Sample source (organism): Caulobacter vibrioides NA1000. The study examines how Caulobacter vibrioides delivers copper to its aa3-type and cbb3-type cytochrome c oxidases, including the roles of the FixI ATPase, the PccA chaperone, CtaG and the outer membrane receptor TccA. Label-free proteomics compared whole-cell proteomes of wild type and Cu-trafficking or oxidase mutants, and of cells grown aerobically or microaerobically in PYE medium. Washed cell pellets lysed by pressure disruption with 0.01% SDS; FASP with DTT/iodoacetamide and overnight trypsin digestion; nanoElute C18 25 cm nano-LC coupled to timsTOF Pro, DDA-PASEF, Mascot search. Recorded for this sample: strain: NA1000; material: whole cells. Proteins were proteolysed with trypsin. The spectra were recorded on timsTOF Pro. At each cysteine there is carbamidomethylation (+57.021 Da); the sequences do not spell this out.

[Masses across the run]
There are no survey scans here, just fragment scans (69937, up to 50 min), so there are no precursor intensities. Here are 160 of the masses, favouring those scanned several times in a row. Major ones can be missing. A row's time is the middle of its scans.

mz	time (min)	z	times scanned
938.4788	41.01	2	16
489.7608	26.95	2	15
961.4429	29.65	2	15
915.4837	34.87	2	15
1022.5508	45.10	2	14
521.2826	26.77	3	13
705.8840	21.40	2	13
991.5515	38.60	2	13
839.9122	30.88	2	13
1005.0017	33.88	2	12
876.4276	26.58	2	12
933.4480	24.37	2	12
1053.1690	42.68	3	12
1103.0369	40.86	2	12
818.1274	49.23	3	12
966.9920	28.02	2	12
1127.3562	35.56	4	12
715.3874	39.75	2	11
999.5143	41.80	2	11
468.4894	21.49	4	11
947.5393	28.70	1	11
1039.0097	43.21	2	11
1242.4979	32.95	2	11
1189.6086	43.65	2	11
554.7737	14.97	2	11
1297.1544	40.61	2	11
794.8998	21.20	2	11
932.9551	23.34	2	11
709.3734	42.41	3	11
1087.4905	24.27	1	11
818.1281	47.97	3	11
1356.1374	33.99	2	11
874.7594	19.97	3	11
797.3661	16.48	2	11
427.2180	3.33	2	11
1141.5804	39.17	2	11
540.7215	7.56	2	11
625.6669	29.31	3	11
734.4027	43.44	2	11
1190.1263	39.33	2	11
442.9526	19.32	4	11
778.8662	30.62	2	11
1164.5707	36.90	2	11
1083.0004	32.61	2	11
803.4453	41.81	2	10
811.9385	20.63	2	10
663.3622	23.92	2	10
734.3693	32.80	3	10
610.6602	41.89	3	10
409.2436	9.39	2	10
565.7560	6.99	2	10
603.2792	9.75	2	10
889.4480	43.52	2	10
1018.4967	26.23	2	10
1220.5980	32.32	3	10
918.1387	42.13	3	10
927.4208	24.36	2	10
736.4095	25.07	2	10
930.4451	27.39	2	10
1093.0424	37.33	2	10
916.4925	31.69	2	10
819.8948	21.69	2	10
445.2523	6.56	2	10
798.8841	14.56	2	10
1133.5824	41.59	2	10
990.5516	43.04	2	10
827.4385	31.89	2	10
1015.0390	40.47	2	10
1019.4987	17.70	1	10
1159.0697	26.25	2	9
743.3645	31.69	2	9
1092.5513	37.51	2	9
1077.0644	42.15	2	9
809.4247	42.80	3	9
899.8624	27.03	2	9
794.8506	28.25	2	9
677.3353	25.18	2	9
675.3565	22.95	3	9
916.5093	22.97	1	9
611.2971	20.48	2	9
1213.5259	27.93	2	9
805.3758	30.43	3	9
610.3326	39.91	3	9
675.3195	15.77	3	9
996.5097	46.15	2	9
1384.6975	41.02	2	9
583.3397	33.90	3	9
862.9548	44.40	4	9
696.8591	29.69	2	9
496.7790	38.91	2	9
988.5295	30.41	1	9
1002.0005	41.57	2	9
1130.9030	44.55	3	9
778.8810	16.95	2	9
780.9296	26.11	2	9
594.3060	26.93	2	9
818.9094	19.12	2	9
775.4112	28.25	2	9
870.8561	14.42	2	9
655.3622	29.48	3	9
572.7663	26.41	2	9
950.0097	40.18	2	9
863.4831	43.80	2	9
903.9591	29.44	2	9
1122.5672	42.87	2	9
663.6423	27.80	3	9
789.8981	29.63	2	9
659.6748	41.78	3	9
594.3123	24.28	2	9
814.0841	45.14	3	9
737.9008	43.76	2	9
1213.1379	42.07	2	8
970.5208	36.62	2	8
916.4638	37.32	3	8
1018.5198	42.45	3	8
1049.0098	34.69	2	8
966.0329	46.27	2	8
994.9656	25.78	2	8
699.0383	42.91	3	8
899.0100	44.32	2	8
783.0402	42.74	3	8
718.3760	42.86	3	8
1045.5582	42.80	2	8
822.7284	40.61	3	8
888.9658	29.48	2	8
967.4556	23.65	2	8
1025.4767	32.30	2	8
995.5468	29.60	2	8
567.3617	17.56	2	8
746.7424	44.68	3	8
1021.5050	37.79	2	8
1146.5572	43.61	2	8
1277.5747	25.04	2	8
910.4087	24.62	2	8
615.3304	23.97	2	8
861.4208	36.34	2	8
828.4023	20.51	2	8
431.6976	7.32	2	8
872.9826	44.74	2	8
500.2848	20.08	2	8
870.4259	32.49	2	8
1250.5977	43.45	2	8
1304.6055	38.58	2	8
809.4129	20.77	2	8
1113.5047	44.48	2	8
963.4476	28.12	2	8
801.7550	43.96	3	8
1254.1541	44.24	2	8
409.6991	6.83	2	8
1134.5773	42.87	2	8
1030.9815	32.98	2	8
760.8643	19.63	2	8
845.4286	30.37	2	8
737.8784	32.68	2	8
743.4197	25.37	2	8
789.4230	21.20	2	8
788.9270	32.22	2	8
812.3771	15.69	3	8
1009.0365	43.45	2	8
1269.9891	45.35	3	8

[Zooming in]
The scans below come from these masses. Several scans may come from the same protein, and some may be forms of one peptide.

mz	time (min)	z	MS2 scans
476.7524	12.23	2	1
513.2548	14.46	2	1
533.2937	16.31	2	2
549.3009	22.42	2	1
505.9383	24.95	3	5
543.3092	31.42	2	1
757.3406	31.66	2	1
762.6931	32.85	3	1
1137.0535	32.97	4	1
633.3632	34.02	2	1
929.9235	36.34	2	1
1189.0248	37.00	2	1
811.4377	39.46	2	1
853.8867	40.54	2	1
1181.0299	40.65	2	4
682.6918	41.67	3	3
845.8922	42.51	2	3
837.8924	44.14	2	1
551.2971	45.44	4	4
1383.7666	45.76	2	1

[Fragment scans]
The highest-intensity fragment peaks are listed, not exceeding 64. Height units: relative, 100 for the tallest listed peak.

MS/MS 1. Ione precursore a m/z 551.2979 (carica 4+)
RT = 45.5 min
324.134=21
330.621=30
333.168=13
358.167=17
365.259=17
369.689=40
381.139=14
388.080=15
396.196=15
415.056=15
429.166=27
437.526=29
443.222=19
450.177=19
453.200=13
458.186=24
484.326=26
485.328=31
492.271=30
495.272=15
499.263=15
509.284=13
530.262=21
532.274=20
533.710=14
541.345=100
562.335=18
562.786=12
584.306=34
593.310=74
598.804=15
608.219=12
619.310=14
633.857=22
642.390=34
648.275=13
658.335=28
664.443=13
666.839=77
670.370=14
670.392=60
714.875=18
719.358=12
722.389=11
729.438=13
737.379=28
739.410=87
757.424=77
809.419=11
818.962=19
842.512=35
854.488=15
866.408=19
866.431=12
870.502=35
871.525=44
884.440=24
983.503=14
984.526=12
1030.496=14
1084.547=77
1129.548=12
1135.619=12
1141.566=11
Peak labels:
* 499.263 = y5
* 737.379 = y7
* 884.440 = y8
* 983.503 = y9
* 1084.547 = y10
* 593.310 = y11²⁺
* 666.839 = y12²⁺
* 484.326 = b4
* 541.345 = b5
* 670.392 = b6
* 757.424 = b7
* 870.502 = b8
* 509.284 = b9²⁺
* 719.358 = y7-H2O
* 866.431 = y8-H2O
* 584.306 = y11-H2O²⁺
* 658.335 = y12-NH3²⁺
* 714.875 = y13-NH3²⁺
* 365.259 = b3-H2O
* 739.410 = b7-H2O
* 642.390 = a6
* 842.512 = a8
Candidate sequences:
- RLITGESLFTTVFTHHGTGK | confident
Protein: AIM24 family protein (CCNA_01172, A0A0H3C5S8)

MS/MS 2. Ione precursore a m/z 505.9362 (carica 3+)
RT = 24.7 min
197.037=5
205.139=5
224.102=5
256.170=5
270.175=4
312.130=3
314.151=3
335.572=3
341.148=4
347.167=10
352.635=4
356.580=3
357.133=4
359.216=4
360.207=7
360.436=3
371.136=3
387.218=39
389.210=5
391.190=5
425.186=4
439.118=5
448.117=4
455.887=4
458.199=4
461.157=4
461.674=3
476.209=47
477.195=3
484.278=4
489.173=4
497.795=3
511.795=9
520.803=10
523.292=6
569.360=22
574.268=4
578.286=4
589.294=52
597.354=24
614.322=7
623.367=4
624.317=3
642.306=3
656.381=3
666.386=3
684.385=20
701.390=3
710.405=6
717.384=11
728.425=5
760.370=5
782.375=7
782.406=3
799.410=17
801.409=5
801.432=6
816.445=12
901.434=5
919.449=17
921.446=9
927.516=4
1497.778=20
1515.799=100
Peak labels:
* 347.167 = y3
* 476.209 = y4
* 589.294 = y5
* 717.384 = y6
* 919.449 = y8
* 387.218 = b3
* 484.278 = b4
* 597.354 = b5
* 684.385 = b6
* 799.410 = b7
* 927.516 = b8
* 520.803 = b9²⁺
* 458.199 = y4-H2O
* 901.434 = y8-H2O
* 666.386 = b6-H2O
* 782.375 = b7-NH3
* 511.795 = b9-H2O²⁺
* 569.360 = a5
* 1515.799 = parent
Candidate sequences:
- RVMPISDKLEGDR | confident
Protein: Tellurium resistance protein terC (CCNA_03796, A0A0H3CD83)

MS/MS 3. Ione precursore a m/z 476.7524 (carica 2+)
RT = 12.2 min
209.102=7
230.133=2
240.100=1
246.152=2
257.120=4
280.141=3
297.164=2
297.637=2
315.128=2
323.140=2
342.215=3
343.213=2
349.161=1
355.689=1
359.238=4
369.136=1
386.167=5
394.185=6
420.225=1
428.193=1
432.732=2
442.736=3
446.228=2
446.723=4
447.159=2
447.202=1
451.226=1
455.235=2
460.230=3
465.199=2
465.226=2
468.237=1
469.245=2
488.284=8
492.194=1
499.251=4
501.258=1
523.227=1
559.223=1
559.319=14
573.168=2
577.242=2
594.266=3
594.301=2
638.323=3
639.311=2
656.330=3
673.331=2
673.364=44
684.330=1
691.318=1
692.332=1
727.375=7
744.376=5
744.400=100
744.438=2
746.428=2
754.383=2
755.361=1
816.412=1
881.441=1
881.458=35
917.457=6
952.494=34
Peak labels:
* 246.152 = y2
* 359.238 = y3
* 488.284 = y4
* 559.319 = y5
* 673.364 = y6
* 744.400 = y7
* 881.458 = y8
* 209.102 = b2
* 280.141 = b3
* 394.185 = b4
* 465.226 = b5
* 594.266 = b6
* 297.637 = b6²⁺
* 342.215 = y3-NH3
* 656.330 = y6-NH3
* 727.375 = y7-NH3
* 447.202 = b5-H2O
* 577.242 = b6-NH3
* 468.237 = parent-NH3²⁺
* 952.494 = parent
* 315.128 = internal NAE
* 386.167 = internal ANAE
Candidate sequences:
- AHANAEIAR | confident
Protein: Cell division protein ZapA (zapA, A0A0H3CCW6)

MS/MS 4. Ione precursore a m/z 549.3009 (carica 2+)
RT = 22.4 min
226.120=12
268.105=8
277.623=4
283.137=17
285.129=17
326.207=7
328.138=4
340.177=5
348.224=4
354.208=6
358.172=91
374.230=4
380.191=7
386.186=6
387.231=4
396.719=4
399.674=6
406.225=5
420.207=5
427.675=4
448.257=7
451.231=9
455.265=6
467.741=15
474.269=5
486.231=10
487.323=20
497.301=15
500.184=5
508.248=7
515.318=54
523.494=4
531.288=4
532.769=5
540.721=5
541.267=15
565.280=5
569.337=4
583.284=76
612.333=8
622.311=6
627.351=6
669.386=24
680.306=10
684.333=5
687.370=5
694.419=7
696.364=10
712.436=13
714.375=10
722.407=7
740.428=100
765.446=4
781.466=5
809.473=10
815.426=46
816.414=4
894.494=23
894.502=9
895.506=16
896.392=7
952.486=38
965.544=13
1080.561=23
Peak labels:
* 358.172 = y5
* 486.231 = y7
* 583.284 = y8
* 696.364 = y9
* 515.318 = b5
* 669.386 = b7
* 740.428 = b8
* 894.502 = b10
* 965.544 = b11
* 474.269 = b11-H2O²⁺
* 487.323 = a5
* 712.436 = a8
* 226.120 = internal PGA
* 380.191 = internal PGAPG
* 451.231 = internal PGAPGA
Candidate sequences:
- KTTALPGAPGAGG | confident
Protein: Tellurium resistance protein terC (CCNA_03796, A0A0H3CD83)

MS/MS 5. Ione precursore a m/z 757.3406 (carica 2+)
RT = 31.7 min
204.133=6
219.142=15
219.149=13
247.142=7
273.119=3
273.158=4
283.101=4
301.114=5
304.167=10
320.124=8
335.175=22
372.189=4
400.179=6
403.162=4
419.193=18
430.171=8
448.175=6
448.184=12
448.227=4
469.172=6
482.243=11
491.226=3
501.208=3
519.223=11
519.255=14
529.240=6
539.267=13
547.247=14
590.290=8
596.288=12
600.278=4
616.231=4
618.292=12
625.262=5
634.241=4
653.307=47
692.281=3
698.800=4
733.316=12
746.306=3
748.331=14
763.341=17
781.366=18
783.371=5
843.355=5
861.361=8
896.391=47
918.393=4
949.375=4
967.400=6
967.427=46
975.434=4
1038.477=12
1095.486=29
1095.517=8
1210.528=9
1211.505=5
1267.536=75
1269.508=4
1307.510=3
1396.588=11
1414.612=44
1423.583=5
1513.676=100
Peak labels:
* 204.133 = y2
* 335.175 = y3
* 482.243 = y4
* 539.267 = y5
* 596.288 = y6
* 653.307 = y7
* 781.366 = y8
* 896.391 = y9
* 967.427 = y10
* 1038.477 = y11
* 1095.486 = y12
* 1210.528 = y13
* 1267.536 = y14
* 1414.612 = y15
* 247.142 = b2
* 304.167 = b3
* 419.193 = b4
* 547.247 = b6
* 618.292 = b7
* 733.316 = b8
* 861.361 = b9
* 918.393 = b10
* 975.434 = b11
* 625.262 = y14-H2O²⁺
* 1396.588 = y15-H2O
* 698.800 = y15-H2O²⁺
* 529.240 = b6-H2O
* 600.278 = b7-H2O
* 843.355 = b9-H2O
* 219.149 = a2
* 519.255 = a6
* 590.290 = a7
* 748.331 = parent-H2O²⁺
* 1513.676 = parent
* 301.114 = internal DQG
* 320.124 = internal FGD
Candidate sequences:
- VFGDGAADQGGGFMGK | confident
Protein: AIM24 family protein (CCNA_01172, A0A0H3C5S8)

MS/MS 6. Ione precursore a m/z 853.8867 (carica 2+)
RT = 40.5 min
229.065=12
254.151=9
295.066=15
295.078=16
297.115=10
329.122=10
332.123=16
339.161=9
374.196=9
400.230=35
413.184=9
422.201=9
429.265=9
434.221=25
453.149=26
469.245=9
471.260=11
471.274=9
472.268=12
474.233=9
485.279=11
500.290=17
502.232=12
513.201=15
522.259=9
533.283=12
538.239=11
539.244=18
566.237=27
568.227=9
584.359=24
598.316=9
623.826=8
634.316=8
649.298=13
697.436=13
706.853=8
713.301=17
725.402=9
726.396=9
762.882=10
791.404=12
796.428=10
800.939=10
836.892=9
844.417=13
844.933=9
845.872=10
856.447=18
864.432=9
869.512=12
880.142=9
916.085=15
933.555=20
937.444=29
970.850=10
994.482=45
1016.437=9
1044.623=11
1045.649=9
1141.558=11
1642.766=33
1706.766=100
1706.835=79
Peak labels:
* 434.221 = y3
* 937.444 = y8
* 994.482 = y9
* 1141.558 = y10
* 706.853 = y13²⁺
* 295.078 = b2
* 453.149 = b4
* 566.237 = b5
* 713.301 = b6
* 502.232 = b5-CH4SO
* 538.239 = a5
* 1706.766 = parent
Candidate sequences:
- M[+15.9949]M[+15.9949]TGLFGGEGFIMQR | fairly confident
Protein: AIM24 family protein (CCNA_01172, A0A0H3C5S8)

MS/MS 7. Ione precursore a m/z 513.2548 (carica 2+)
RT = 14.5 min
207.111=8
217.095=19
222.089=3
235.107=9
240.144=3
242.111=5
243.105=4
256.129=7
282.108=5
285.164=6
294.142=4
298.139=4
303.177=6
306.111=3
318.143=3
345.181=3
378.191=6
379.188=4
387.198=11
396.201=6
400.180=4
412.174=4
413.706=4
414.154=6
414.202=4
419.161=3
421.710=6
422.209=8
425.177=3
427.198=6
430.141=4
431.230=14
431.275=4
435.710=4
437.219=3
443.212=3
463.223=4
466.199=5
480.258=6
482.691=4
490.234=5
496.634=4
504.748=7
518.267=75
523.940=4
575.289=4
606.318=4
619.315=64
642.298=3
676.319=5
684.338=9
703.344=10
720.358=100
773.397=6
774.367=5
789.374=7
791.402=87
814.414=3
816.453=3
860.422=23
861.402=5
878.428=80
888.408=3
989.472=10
Peak labels:
* 303.177 = y2
* 431.230 = y3
* 518.267 = y4
* 619.315 = y5
* 720.358 = y6
* 791.402 = y7
* 396.201 = y7²⁺
* 878.428 = y8
* 235.107 = b2
* 285.164 = y2-H2O
* 414.202 = y3-NH3
* 703.344 = y6-NH3
* 773.397 = y7-H2O
* 774.367 = y7-NH3
* 387.198 = y7-H2O²⁺
* 860.422 = y8-H2O
* 861.402 = y8-NH3
* 217.095 = b2-H2O
* 490.234 = b5-H2O
* 207.111 = a2
* 504.748 = parent-NH3²⁺
Candidate sequences:
- FSATTSQQR | confident
Protein: TonB-dependent receptor (CCNA_01859, A0A0H3C8C8)

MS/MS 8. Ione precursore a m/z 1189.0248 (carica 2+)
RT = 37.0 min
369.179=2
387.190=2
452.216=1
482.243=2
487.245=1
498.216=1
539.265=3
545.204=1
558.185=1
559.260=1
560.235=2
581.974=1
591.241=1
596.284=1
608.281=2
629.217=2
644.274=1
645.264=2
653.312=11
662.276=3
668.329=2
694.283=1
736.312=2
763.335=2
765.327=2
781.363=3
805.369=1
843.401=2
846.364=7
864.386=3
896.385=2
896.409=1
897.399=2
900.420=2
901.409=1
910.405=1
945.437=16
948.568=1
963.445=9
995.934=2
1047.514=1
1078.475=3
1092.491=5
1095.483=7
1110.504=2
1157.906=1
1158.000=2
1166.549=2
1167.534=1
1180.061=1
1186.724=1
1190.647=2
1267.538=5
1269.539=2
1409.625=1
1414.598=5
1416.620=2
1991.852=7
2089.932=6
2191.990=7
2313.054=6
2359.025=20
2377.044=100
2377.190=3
Relative to scan 5, the neutral mass is about 863.37 Da heavier. Shared peaks include that scan's y5, y6, y7, y8, y9, y12, y14 and y15. Moved by the same mass: that scan's b2 to 1110.504 (b10 here), b3 to 1167.534 (b11 here).
Peak labels:
* 482.243 = y4
* 539.265 = y5
* 596.284 = y6
* 653.312 = y7
* 781.363 = y8
* 896.385 = y9
* 1095.483 = y12
* 1267.538 = y14
* 1414.598 = y15
* 995.934 = y20²⁺
* 2089.932 = y21
* 387.190 = b4
* 662.276 = b6
* 763.335 = b7
* 864.386 = b8
* 963.445 = b9
* 1110.504 = b10
* 1167.534 = b11
* 1078.475 = y12-NH3
* 369.179 = b4-H2O
* 498.216 = b5-NH3
* 644.274 = b6-H2O
* 645.264 = b6-NH3
* 846.364 = b8-H2O
* 945.437 = b9-H2O
* 1092.491 = b10-H2O
* 2377.044 = parent
Candidate sequences:
- DATVQM[+15.9949]TTVFGDGAADQGGGFMGK | confident
Protein: AIM24 family protein (CCNA_01172, A0A0H3C5S8)

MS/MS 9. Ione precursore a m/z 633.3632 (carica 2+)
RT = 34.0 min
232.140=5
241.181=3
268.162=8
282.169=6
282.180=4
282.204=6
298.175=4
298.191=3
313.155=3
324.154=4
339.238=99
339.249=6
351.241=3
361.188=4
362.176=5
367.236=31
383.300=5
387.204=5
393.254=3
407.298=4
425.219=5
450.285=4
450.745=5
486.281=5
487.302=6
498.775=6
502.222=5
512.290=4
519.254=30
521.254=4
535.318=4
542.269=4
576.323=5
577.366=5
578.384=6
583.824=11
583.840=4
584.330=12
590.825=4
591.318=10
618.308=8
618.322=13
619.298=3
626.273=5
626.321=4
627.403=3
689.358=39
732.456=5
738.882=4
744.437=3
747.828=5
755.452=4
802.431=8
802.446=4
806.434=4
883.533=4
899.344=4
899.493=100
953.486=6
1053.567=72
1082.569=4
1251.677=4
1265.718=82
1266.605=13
Peak labels:
* 232.140 = y2
* 361.188 = y3
* 519.254 = y5
* 618.322 = y6
* 689.358 = y7
* 802.446 = y8
* 899.493 = y9
* 1053.567 = y11
* 583.824 = y12²⁺
* 367.236 = b4
* 577.366 = b6
* 502.222 = y5-NH3
* 339.238 = a4
* 1265.718 = parent
* 282.180 = internal APL
* 584.330 = y12²⁺ M+1
Candidate sequences:
- VLT[-18.0106]APLAVSAEGR | fairly confident
Protein: 2-polyprenyl-6-methoxyphenol hydroxylase (CCNA_00106, A0A0H3C4H9)

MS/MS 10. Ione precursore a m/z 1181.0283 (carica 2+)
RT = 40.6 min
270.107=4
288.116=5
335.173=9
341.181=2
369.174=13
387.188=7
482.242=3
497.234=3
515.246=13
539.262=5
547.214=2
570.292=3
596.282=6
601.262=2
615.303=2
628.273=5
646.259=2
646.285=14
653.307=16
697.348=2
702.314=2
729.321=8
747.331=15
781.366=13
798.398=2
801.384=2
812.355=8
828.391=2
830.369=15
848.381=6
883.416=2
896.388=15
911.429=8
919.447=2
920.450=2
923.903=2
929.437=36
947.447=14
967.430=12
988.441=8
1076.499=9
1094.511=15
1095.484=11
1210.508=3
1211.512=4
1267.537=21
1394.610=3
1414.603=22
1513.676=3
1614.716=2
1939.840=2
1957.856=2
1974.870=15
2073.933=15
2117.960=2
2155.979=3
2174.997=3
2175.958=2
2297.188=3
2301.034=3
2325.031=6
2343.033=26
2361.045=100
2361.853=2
Against scan 8, this peptide measures about 15.99 Da lighter. Shared peaks include scan 8's y5, y6, y7, y8, y9, y12, y14 and y15. Moved by the same mass: scan 8's b6 to 646.285, b7 to 747.331, b8 to 848.381, b9 to 947.447, b10 to 1094.511.
Peak labels:
* 335.173 = y3
* 482.242 = y4
* 539.262 = y5
* 596.282 = y6
* 653.307 = y7
* 781.366 = y8
* 896.388 = y9
* 967.430 = y10
* 1095.484 = y12
* 1210.508 = y13
* 1267.537 = y14
* 1414.603 = y15
* 1513.676 = y16
* 1614.716 = y17
* 923.903 = y19²⁺
* 1974.870 = y20
* 2073.933 = y21
* 2174.997 = y22
* 288.116 = b3
* 387.188 = b4
* 515.246 = b5
* 646.285 = b6
* 747.331 = b7
* 848.381 = b8
* 947.447 = b9
* 1094.511 = b10
* 1394.610 = b14
* 1957.856 = y20-NH3
* 270.107 = b3-H2O
* 369.174 = b4-H2O
* 497.234 = b5-H2O
* 628.273 = b6-H2O
* 729.321 = b7-H2O
* 830.369 = b8-H2O
* 929.437 = b9-H2O
* 1076.499 = b10-H2O
* 919.447 = a9
* 2361.045 = parent
* 920.450 = a9 M+1
* 1211.512 = y13 M+1
Candidate sequences:
- DATVQMTTVFGDGAADQGGGFMGK | confident
Protein: AIM24 family protein (CCNA_01172, A0A0H3C5S8)

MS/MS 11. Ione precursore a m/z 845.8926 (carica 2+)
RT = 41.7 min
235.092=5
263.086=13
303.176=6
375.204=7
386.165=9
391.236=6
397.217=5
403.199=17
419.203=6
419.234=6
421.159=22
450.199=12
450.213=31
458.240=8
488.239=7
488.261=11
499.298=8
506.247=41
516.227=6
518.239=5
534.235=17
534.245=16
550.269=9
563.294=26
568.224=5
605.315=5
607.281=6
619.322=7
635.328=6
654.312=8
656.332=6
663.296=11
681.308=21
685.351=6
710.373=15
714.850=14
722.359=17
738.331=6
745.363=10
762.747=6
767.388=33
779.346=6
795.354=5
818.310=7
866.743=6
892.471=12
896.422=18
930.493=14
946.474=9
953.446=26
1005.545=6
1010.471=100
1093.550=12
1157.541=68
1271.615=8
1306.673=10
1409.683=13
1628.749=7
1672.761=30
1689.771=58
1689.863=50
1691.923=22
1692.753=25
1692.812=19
Peak labels:
* 303.176 = y2
* 450.213 = y3
* 563.294 = y4
* 710.373 = y5
* 767.388 = y6
* 896.422 = y7
* 953.446 = y8
* 1010.471 = y9
* 1157.541 = y10
* 714.850 = y13²⁺
* 263.086 = b2
* 421.159 = b4
* 534.245 = b5
* 681.308 = b6
* 738.331 = b7
* 795.354 = b8
* 499.298 = y4-CH4SO
* 946.474 = y9-CH4SO
* 516.227 = b5-H2O
* 663.296 = b6-H2O
* 235.092 = a2
* 506.247 = a5
* 375.204 = internal GLFG
* 403.199 = internal MTGL
Candidate sequences:
- MMTGLFGGEGFIM[+15.9949]QR | confident
Protein: AIM24 family protein (CCNA_01172, A0A0H3C5S8)

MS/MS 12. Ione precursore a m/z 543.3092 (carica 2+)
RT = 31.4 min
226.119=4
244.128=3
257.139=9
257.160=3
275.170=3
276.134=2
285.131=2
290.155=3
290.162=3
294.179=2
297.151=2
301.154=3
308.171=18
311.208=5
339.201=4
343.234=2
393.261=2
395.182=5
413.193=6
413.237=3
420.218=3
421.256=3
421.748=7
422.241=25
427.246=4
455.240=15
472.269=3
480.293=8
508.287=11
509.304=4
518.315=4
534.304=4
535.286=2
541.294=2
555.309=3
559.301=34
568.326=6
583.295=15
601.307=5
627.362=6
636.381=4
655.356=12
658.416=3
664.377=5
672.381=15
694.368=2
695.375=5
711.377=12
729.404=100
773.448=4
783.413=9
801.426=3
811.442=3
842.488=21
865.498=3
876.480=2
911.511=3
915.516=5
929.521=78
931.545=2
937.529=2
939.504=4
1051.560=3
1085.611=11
Peak labels:
* 275.170 = y2
* 422.241 = y3
* 559.301 = y4
* 672.381 = y5
* 729.404 = y6
* 842.488 = y7
* 421.748 = y7²⁺
* 929.521 = y8
* 244.128 = b3
* 664.377 = b7
* 811.442 = b8
* 939.504 = b9
* 257.160 = y2-H2O
* 655.356 = y5-NH3
* 413.237 = y7-NH3²⁺
* 911.511 = y8-H2O
* 226.119 = b3-H2O
* 339.201 = b4-H2O
* 509.304 = b6-H2O
* 636.381 = a7
* 534.304 = parent-H2O²⁺
* 1085.611 = parent
* 276.134 = internal FQ
* 308.171 = internal GLH
* 413.193 = internal HFQ
* 421.256 = internal IGLH
* 455.240 = internal GLHF
Candidate sequences:
- GVSIGLHFQK | confident
Protein: AIM24 family protein (CCNA_01172, A0A0H3C5S8)

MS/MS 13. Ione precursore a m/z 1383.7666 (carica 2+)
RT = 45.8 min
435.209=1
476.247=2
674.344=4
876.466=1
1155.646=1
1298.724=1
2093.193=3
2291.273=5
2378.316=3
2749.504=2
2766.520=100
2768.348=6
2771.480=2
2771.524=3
Peak labels:
* 435.209 = y3
* 876.466 = y8
* 2093.193 = y20
* 2291.273 = y22
* 2378.316 = y23
* 1298.724 = y25²⁺
* 476.247 = b5
* 674.344 = b7
* 1155.646 = b12
* 2766.520 = parent
Candidate sequences:
- VAFASPTPGTILPLNLGQLGGTLICQK | fairly confident
Protein: AIM24 family protein (CCNA_01172, A0A0H3C5S8)

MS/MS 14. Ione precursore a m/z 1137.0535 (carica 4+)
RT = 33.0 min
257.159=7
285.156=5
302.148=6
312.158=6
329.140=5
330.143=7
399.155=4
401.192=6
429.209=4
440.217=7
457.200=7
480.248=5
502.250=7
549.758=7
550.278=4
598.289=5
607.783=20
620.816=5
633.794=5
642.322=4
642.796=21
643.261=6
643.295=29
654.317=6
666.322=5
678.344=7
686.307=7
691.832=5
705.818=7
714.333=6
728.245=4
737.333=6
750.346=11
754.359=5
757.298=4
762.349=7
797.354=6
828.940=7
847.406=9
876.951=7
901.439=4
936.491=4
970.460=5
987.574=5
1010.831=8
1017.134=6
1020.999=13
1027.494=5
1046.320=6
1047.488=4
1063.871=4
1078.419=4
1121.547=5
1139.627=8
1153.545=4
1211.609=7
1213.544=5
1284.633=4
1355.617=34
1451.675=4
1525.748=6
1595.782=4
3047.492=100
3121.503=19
Peak labels: -
Candidate sequences: no reliable match

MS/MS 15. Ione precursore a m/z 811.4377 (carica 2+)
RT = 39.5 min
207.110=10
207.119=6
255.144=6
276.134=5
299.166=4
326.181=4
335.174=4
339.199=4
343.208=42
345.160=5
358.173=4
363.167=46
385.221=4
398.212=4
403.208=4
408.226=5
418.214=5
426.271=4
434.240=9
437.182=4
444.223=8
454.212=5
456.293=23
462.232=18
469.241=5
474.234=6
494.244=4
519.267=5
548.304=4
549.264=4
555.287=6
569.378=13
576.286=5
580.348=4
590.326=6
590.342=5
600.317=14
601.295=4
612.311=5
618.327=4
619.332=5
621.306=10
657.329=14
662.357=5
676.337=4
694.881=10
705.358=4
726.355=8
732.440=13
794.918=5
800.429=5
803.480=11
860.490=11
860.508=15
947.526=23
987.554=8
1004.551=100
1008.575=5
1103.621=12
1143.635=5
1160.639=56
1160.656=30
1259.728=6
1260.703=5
Peak labels:
* 343.208 = y3
* 456.293 = y4
* 569.378 = y5
* 732.440 = y6
* 803.480 = y7
* 860.490 = y8
* 947.526 = y9
* 1004.551 = y10
* 1103.621 = y11
* 1160.639 = y12
* 1259.728 = y13
* 363.167 = b3
* 462.232 = b4
* 618.327 = b6
* 255.144 = y2-NH3
* 326.181 = y3-NH3
* 345.160 = b3-H2O
* 444.223 = b4-H2O
* 600.317 = b6-H2O
* 601.295 = b6-NH3
* 657.329 = b7-H2O
* 207.110 = a2
* 335.174 = a3
* 434.240 = a4
* 590.326 = a6
* 276.134 = internal FQ
Candidate sequences:
- SFQVGVGSGAYLIAPR | confident
Protein: TonB-dependent receptor (CCNA_01859, A0A0H3C8C8)

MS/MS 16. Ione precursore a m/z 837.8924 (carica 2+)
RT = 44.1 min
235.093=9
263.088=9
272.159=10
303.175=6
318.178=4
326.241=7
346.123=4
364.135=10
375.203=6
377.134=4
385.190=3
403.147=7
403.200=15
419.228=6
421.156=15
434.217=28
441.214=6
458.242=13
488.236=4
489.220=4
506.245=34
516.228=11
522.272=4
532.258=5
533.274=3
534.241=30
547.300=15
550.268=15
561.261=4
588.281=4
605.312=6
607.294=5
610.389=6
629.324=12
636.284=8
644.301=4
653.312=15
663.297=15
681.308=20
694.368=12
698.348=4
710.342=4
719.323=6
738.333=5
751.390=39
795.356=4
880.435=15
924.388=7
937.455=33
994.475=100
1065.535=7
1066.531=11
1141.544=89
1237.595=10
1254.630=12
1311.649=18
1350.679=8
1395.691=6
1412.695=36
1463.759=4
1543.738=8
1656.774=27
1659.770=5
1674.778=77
Compared with scan 11, this peptide measures about 16.00 Da lighter. The peaks in common include scan 11's b2, b4, b5, b6, b7, b8 and y2. Shifted by that mass: scan 11's y3 to 434.217, y4 to 547.300, y5 to 694.368, y6 to 751.390, y7 to 880.435.
Peak labels:
* 303.175 = y2
* 434.217 = y3
* 547.300 = y4
* 694.368 = y5
* 751.390 = y6
* 880.435 = y7
* 937.455 = y8
* 994.475 = y9
* 1141.544 = y10
* 1254.630 = y11
* 1311.649 = y12
* 1412.695 = y13
* 1543.738 = y14
* 263.088 = b2
* 364.135 = b3
* 421.156 = b4
* 534.241 = b5
* 681.308 = b6
* 738.333 = b7
* 795.356 = b8
* 924.388 = b9
* 1237.595 = y11-NH3
* 346.123 = b3-H2O
* 403.147 = b4-H2O
* 516.228 = b5-H2O
* 663.297 = b6-H2O
* 235.093 = a2
* 506.245 = a5
* 653.312 = a6
* 1674.778 = parent
* 272.159 = internal TGL
* 318.178 = internal GLF
* 375.203 = internal GLFG
* 403.200 = internal MTGL
* 419.228 = internal TGLF
Candidate sequences:
- MMTGLFGGEGFIMQR | confident
Protein: AIM24 family protein (CCNA_01172, A0A0H3C5S8)
Probably mixed in: VLLIGGGPPGWPEDLR, charge 2, m/z 838.46; its peaks: b3 326.241, b7 610.389, y5 629.324, y9 1066.531, y13 1350.679, y14 1463.759

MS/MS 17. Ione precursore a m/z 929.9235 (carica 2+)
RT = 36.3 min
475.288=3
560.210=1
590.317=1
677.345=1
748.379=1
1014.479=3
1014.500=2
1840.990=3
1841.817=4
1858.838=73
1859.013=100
Peak labels:
* 475.288 = y5
* 590.317 = y6
* 677.345 = y7
* 748.379 = y8
* 1014.479 = y10
* 560.210 = b5
* 1858.838 = parent
Candidate sequences:
- NCLGDWVHEASDGAISK | fairly confident
Protein: SMc04008-like domain-containing protein (CCNA_01566, A0A0H3C8A5)

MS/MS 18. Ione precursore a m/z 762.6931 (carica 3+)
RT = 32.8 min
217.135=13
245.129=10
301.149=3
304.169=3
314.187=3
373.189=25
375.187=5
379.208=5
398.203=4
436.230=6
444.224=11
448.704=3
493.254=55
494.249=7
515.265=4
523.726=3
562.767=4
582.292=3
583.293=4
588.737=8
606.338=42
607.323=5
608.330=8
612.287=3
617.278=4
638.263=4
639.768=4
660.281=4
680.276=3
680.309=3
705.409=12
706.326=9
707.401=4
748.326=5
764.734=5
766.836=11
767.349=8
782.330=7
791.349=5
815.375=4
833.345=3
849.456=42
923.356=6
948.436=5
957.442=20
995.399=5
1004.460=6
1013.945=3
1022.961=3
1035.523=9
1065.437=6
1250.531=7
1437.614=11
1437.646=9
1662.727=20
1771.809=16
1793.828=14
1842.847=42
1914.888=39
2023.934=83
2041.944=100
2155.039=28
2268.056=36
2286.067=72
Peak labels:
* 379.208 = y3
* 436.230 = y4
* 493.254 = y5
* 606.338 = y6
* 705.409 = y7
* 849.456 = y9
* 1035.523 = y11
* 582.292 = y12²⁺
* 1771.809 = y18
* 1842.847 = y19
* 957.442 = y20²⁺
* 2041.944 = y21
* 2155.039 = y22
* 245.129 = b2
* 373.189 = b3
* 444.224 = b4
* 515.265 = b5
* 767.349 = b7
* 1437.614 = b14
* 791.349 = b16²⁺
* 1793.828 = b18
* 948.436 = y20-H2O²⁺
* 2023.934 = y21-H2O
* 612.287 = b6-H2O
* 617.278 = b12-H2O²⁺
* 782.330 = b16-H2O²⁺
* 1662.727 = b17-H2O
* 217.135 = a2
* 2286.067 = parent
Candidate sequences:
- MLQAAN[+0.9840]HQGGNQGEGSVLGGFGR | fairly confident
- MLQAANHQGGN[+0.9840]QGEGSVLGGFGR | doubtful
The doubt is over which residue is modified.
Protein: AIM24 family protein (CCNA_01172, A0A0H3C5S8)

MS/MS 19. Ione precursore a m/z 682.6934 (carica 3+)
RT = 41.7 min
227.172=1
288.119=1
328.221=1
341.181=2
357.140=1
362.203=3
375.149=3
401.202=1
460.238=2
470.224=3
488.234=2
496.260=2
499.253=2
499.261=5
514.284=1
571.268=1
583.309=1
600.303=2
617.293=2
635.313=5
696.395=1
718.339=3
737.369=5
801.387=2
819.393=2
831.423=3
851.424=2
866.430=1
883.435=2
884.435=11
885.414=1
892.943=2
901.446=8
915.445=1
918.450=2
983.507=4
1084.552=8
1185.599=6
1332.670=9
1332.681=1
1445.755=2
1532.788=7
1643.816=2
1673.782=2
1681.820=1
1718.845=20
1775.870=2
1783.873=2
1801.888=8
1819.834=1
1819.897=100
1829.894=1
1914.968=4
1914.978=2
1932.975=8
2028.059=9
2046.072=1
Relative to scan 1, the neutral mass is about 156.10 Da lighter. Shared peaks include scan 1's y5, y7, y8, y9 and y10. Moved by the same mass: scan 1's b4 to 328.221 (b3 here), b6 to 514.284 (b5 here).
Peak labels:
* 362.203 = y4
* 499.261 = y5
* 737.369 = y7
* 884.435 = y8
* 983.507 = y9
* 1084.552 = y10
* 1185.599 = y11
* 1332.670 = y12
* 1445.755 = y13
* 1532.788 = y14
* 831.423 = y15²⁺
* 1718.845 = y16
* 1819.897 = y17
* 1932.975 = y18
* 227.172 = b2
* 328.221 = b3
* 514.284 = b5
* 866.430 = y8-H2O
* 1643.816 = y15-H2O
* 851.424 = y16-NH3²⁺
* 1801.888 = y17-H2O
* 901.446 = y17-H2O²⁺
* 1914.968 = y18-H2O
* 583.309 = b6-H2O
* 696.395 = b7-H2O
* 2046.072 = parent
* 288.119 = internal TGE
* 375.149 = internal TGES
* 401.202 = internal ITGE
Candidate sequences:
- LITGESLFTTVFTHHGTGK | confident
Protein: AIM24 family protein (CCNA_01172, A0A0H3C5S8)

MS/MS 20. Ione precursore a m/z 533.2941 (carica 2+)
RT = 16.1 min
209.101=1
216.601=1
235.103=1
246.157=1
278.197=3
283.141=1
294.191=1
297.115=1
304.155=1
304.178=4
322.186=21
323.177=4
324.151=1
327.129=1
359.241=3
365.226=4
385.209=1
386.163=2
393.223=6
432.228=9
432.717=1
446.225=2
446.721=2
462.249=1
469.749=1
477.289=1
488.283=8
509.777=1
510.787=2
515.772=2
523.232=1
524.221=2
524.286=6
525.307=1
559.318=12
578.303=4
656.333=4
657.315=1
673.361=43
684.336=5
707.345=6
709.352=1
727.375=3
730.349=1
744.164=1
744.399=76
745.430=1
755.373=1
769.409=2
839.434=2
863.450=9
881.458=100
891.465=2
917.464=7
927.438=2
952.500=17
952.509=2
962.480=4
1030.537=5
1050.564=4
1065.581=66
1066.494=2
Compared with scan 3, the neutral mass is about 113.08 Da heavier. The peaks in common include scan 3's y2, y3, y4, y5, y6, y7 and y8. Shifted by that mass: that scan's b2 to 322.186 (b3 here), b3 to 393.223 (b4 here), b5 to 578.303 (b6 here), b6 to 707.345 (b7 here).
Peak labels:
* 246.157 = y2
* 359.241 = y3
* 488.283 = y4
* 559.318 = y5
* 673.361 = y6
* 744.399 = y7
* 881.458 = y8
* 952.500 = y9
* 322.186 = b3
* 393.223 = b4
* 578.303 = b6
* 707.345 = b7
* 891.465 = b9
* 656.333 = y6-NH3
* 727.375 = y7-NH3
* 863.450 = y8-H2O
* 432.228 = y8-H2O²⁺
* 432.717 = y8-NH3²⁺
* 304.178 = b3-H2O
* 294.191 = a3
* 365.226 = a4
* 524.286 = parent-H2O²⁺
* 1065.581 = parent
* 209.101 = internal AH
* 385.209 = internal AEIA
Candidate sequences:
- LAHANAEIAR | confident
Protein: Cell division protein ZapA (zapA, A0A0H3CCW6)

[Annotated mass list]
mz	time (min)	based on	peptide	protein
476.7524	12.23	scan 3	AHANAEIAR	zapA
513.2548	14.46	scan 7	FSATTSQQR	TonB-dependent receptor (A0A0H3C8C8)
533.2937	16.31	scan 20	LAHANAEIAR	zapA
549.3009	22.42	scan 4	KTTALPGAPGAGG	Tellurium resistance protein terC (A0A0H3CD83)
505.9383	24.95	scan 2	RVMPISDKLEGDR	Tellurium resistance protein terC (A0A0H3CD83)
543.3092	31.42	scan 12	GVSIGLHFQK	AIM24 family protein (A0A0H3C5S8)
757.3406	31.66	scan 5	VFGDGAADQGGGFMGK	AIM24 family protein (A0A0H3C5S8)
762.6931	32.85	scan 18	MLQAAN[+0.9840]HQGGNQGEGSVLGGFGR (site uncertain)	AIM24 family protein (A0A0H3C5S8)
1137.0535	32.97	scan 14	no label	-
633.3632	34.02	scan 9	VLT[-18.0106]APLAVSAEGR	2-polyprenyl-6-methoxyphenol hydroxylase (A0A0H3C4H9)
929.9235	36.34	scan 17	NCLGDWVHEASDGAISK	SMc04008-like domain-containing protein (A0A0H3C8A5)
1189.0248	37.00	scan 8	DATVQM[+15.9949]TTVFGDGAADQGGGFMGK	AIM24 family protein (A0A0H3C5S8)
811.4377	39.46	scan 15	SFQVGVGSGAYLIAPR	TonB-dependent receptor (A0A0H3C8C8)
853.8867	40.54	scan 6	M[+15.9949]M[+15.9949]TGLFGGEGFIMQR	AIM24 family protein (A0A0H3C5S8)
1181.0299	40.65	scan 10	DATVQMTTVFGDGAADQGGGFMGK	AIM24 family protein (A0A0H3C5S8)
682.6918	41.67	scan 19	LITGESLFTTVFTHHGTGK	AIM24 family protein (A0A0H3C5S8)
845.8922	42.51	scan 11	MMTGLFGGEGFIM[+15.9949]QR	AIM24 family protein (A0A0H3C5S8)
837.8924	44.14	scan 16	MMTGLFGGEGFIMQR	AIM24 family protein (A0A0H3C5S8)
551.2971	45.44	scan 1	RLITGESLFTTVFTHHGTGK	AIM24 family protein (A0A0H3C5S8)
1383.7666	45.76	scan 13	VAFASPTPGTILPLNLGQLGGTLICQK	AIM24 family protein (A0A0H3C5S8)

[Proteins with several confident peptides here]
- Scans 1, 5, 6, 8, 10, 11, 12, 13, 16, 18 and 19: 8 peptides of AIM24 family protein (CCNA_01172, A0A0H3C5S8). These scans cover residues 56-79, 86-105, 108-134, 143-152, 154-168 and 253-275 of its 280 residues.
- Scans 2 and 4: 2 peptides of Tellurium resistance protein terC (CCNA_03796, A0A0H3CD83). These scans cover residues 180-192 and 324-336 of its 336 residues.
- Scans 3 and 20: 2 peptides of Cell division protein ZapA (zapA, A0A0H3CCW6). These scans cover residues 70-79 of its 108 residues.
- Scans 7 and 15: 2 peptides of TonB-dependent receptor (CCNA_01859, A0A0H3C8C8). These scans cover residues 315-323 and 458-473 of its 677 residues.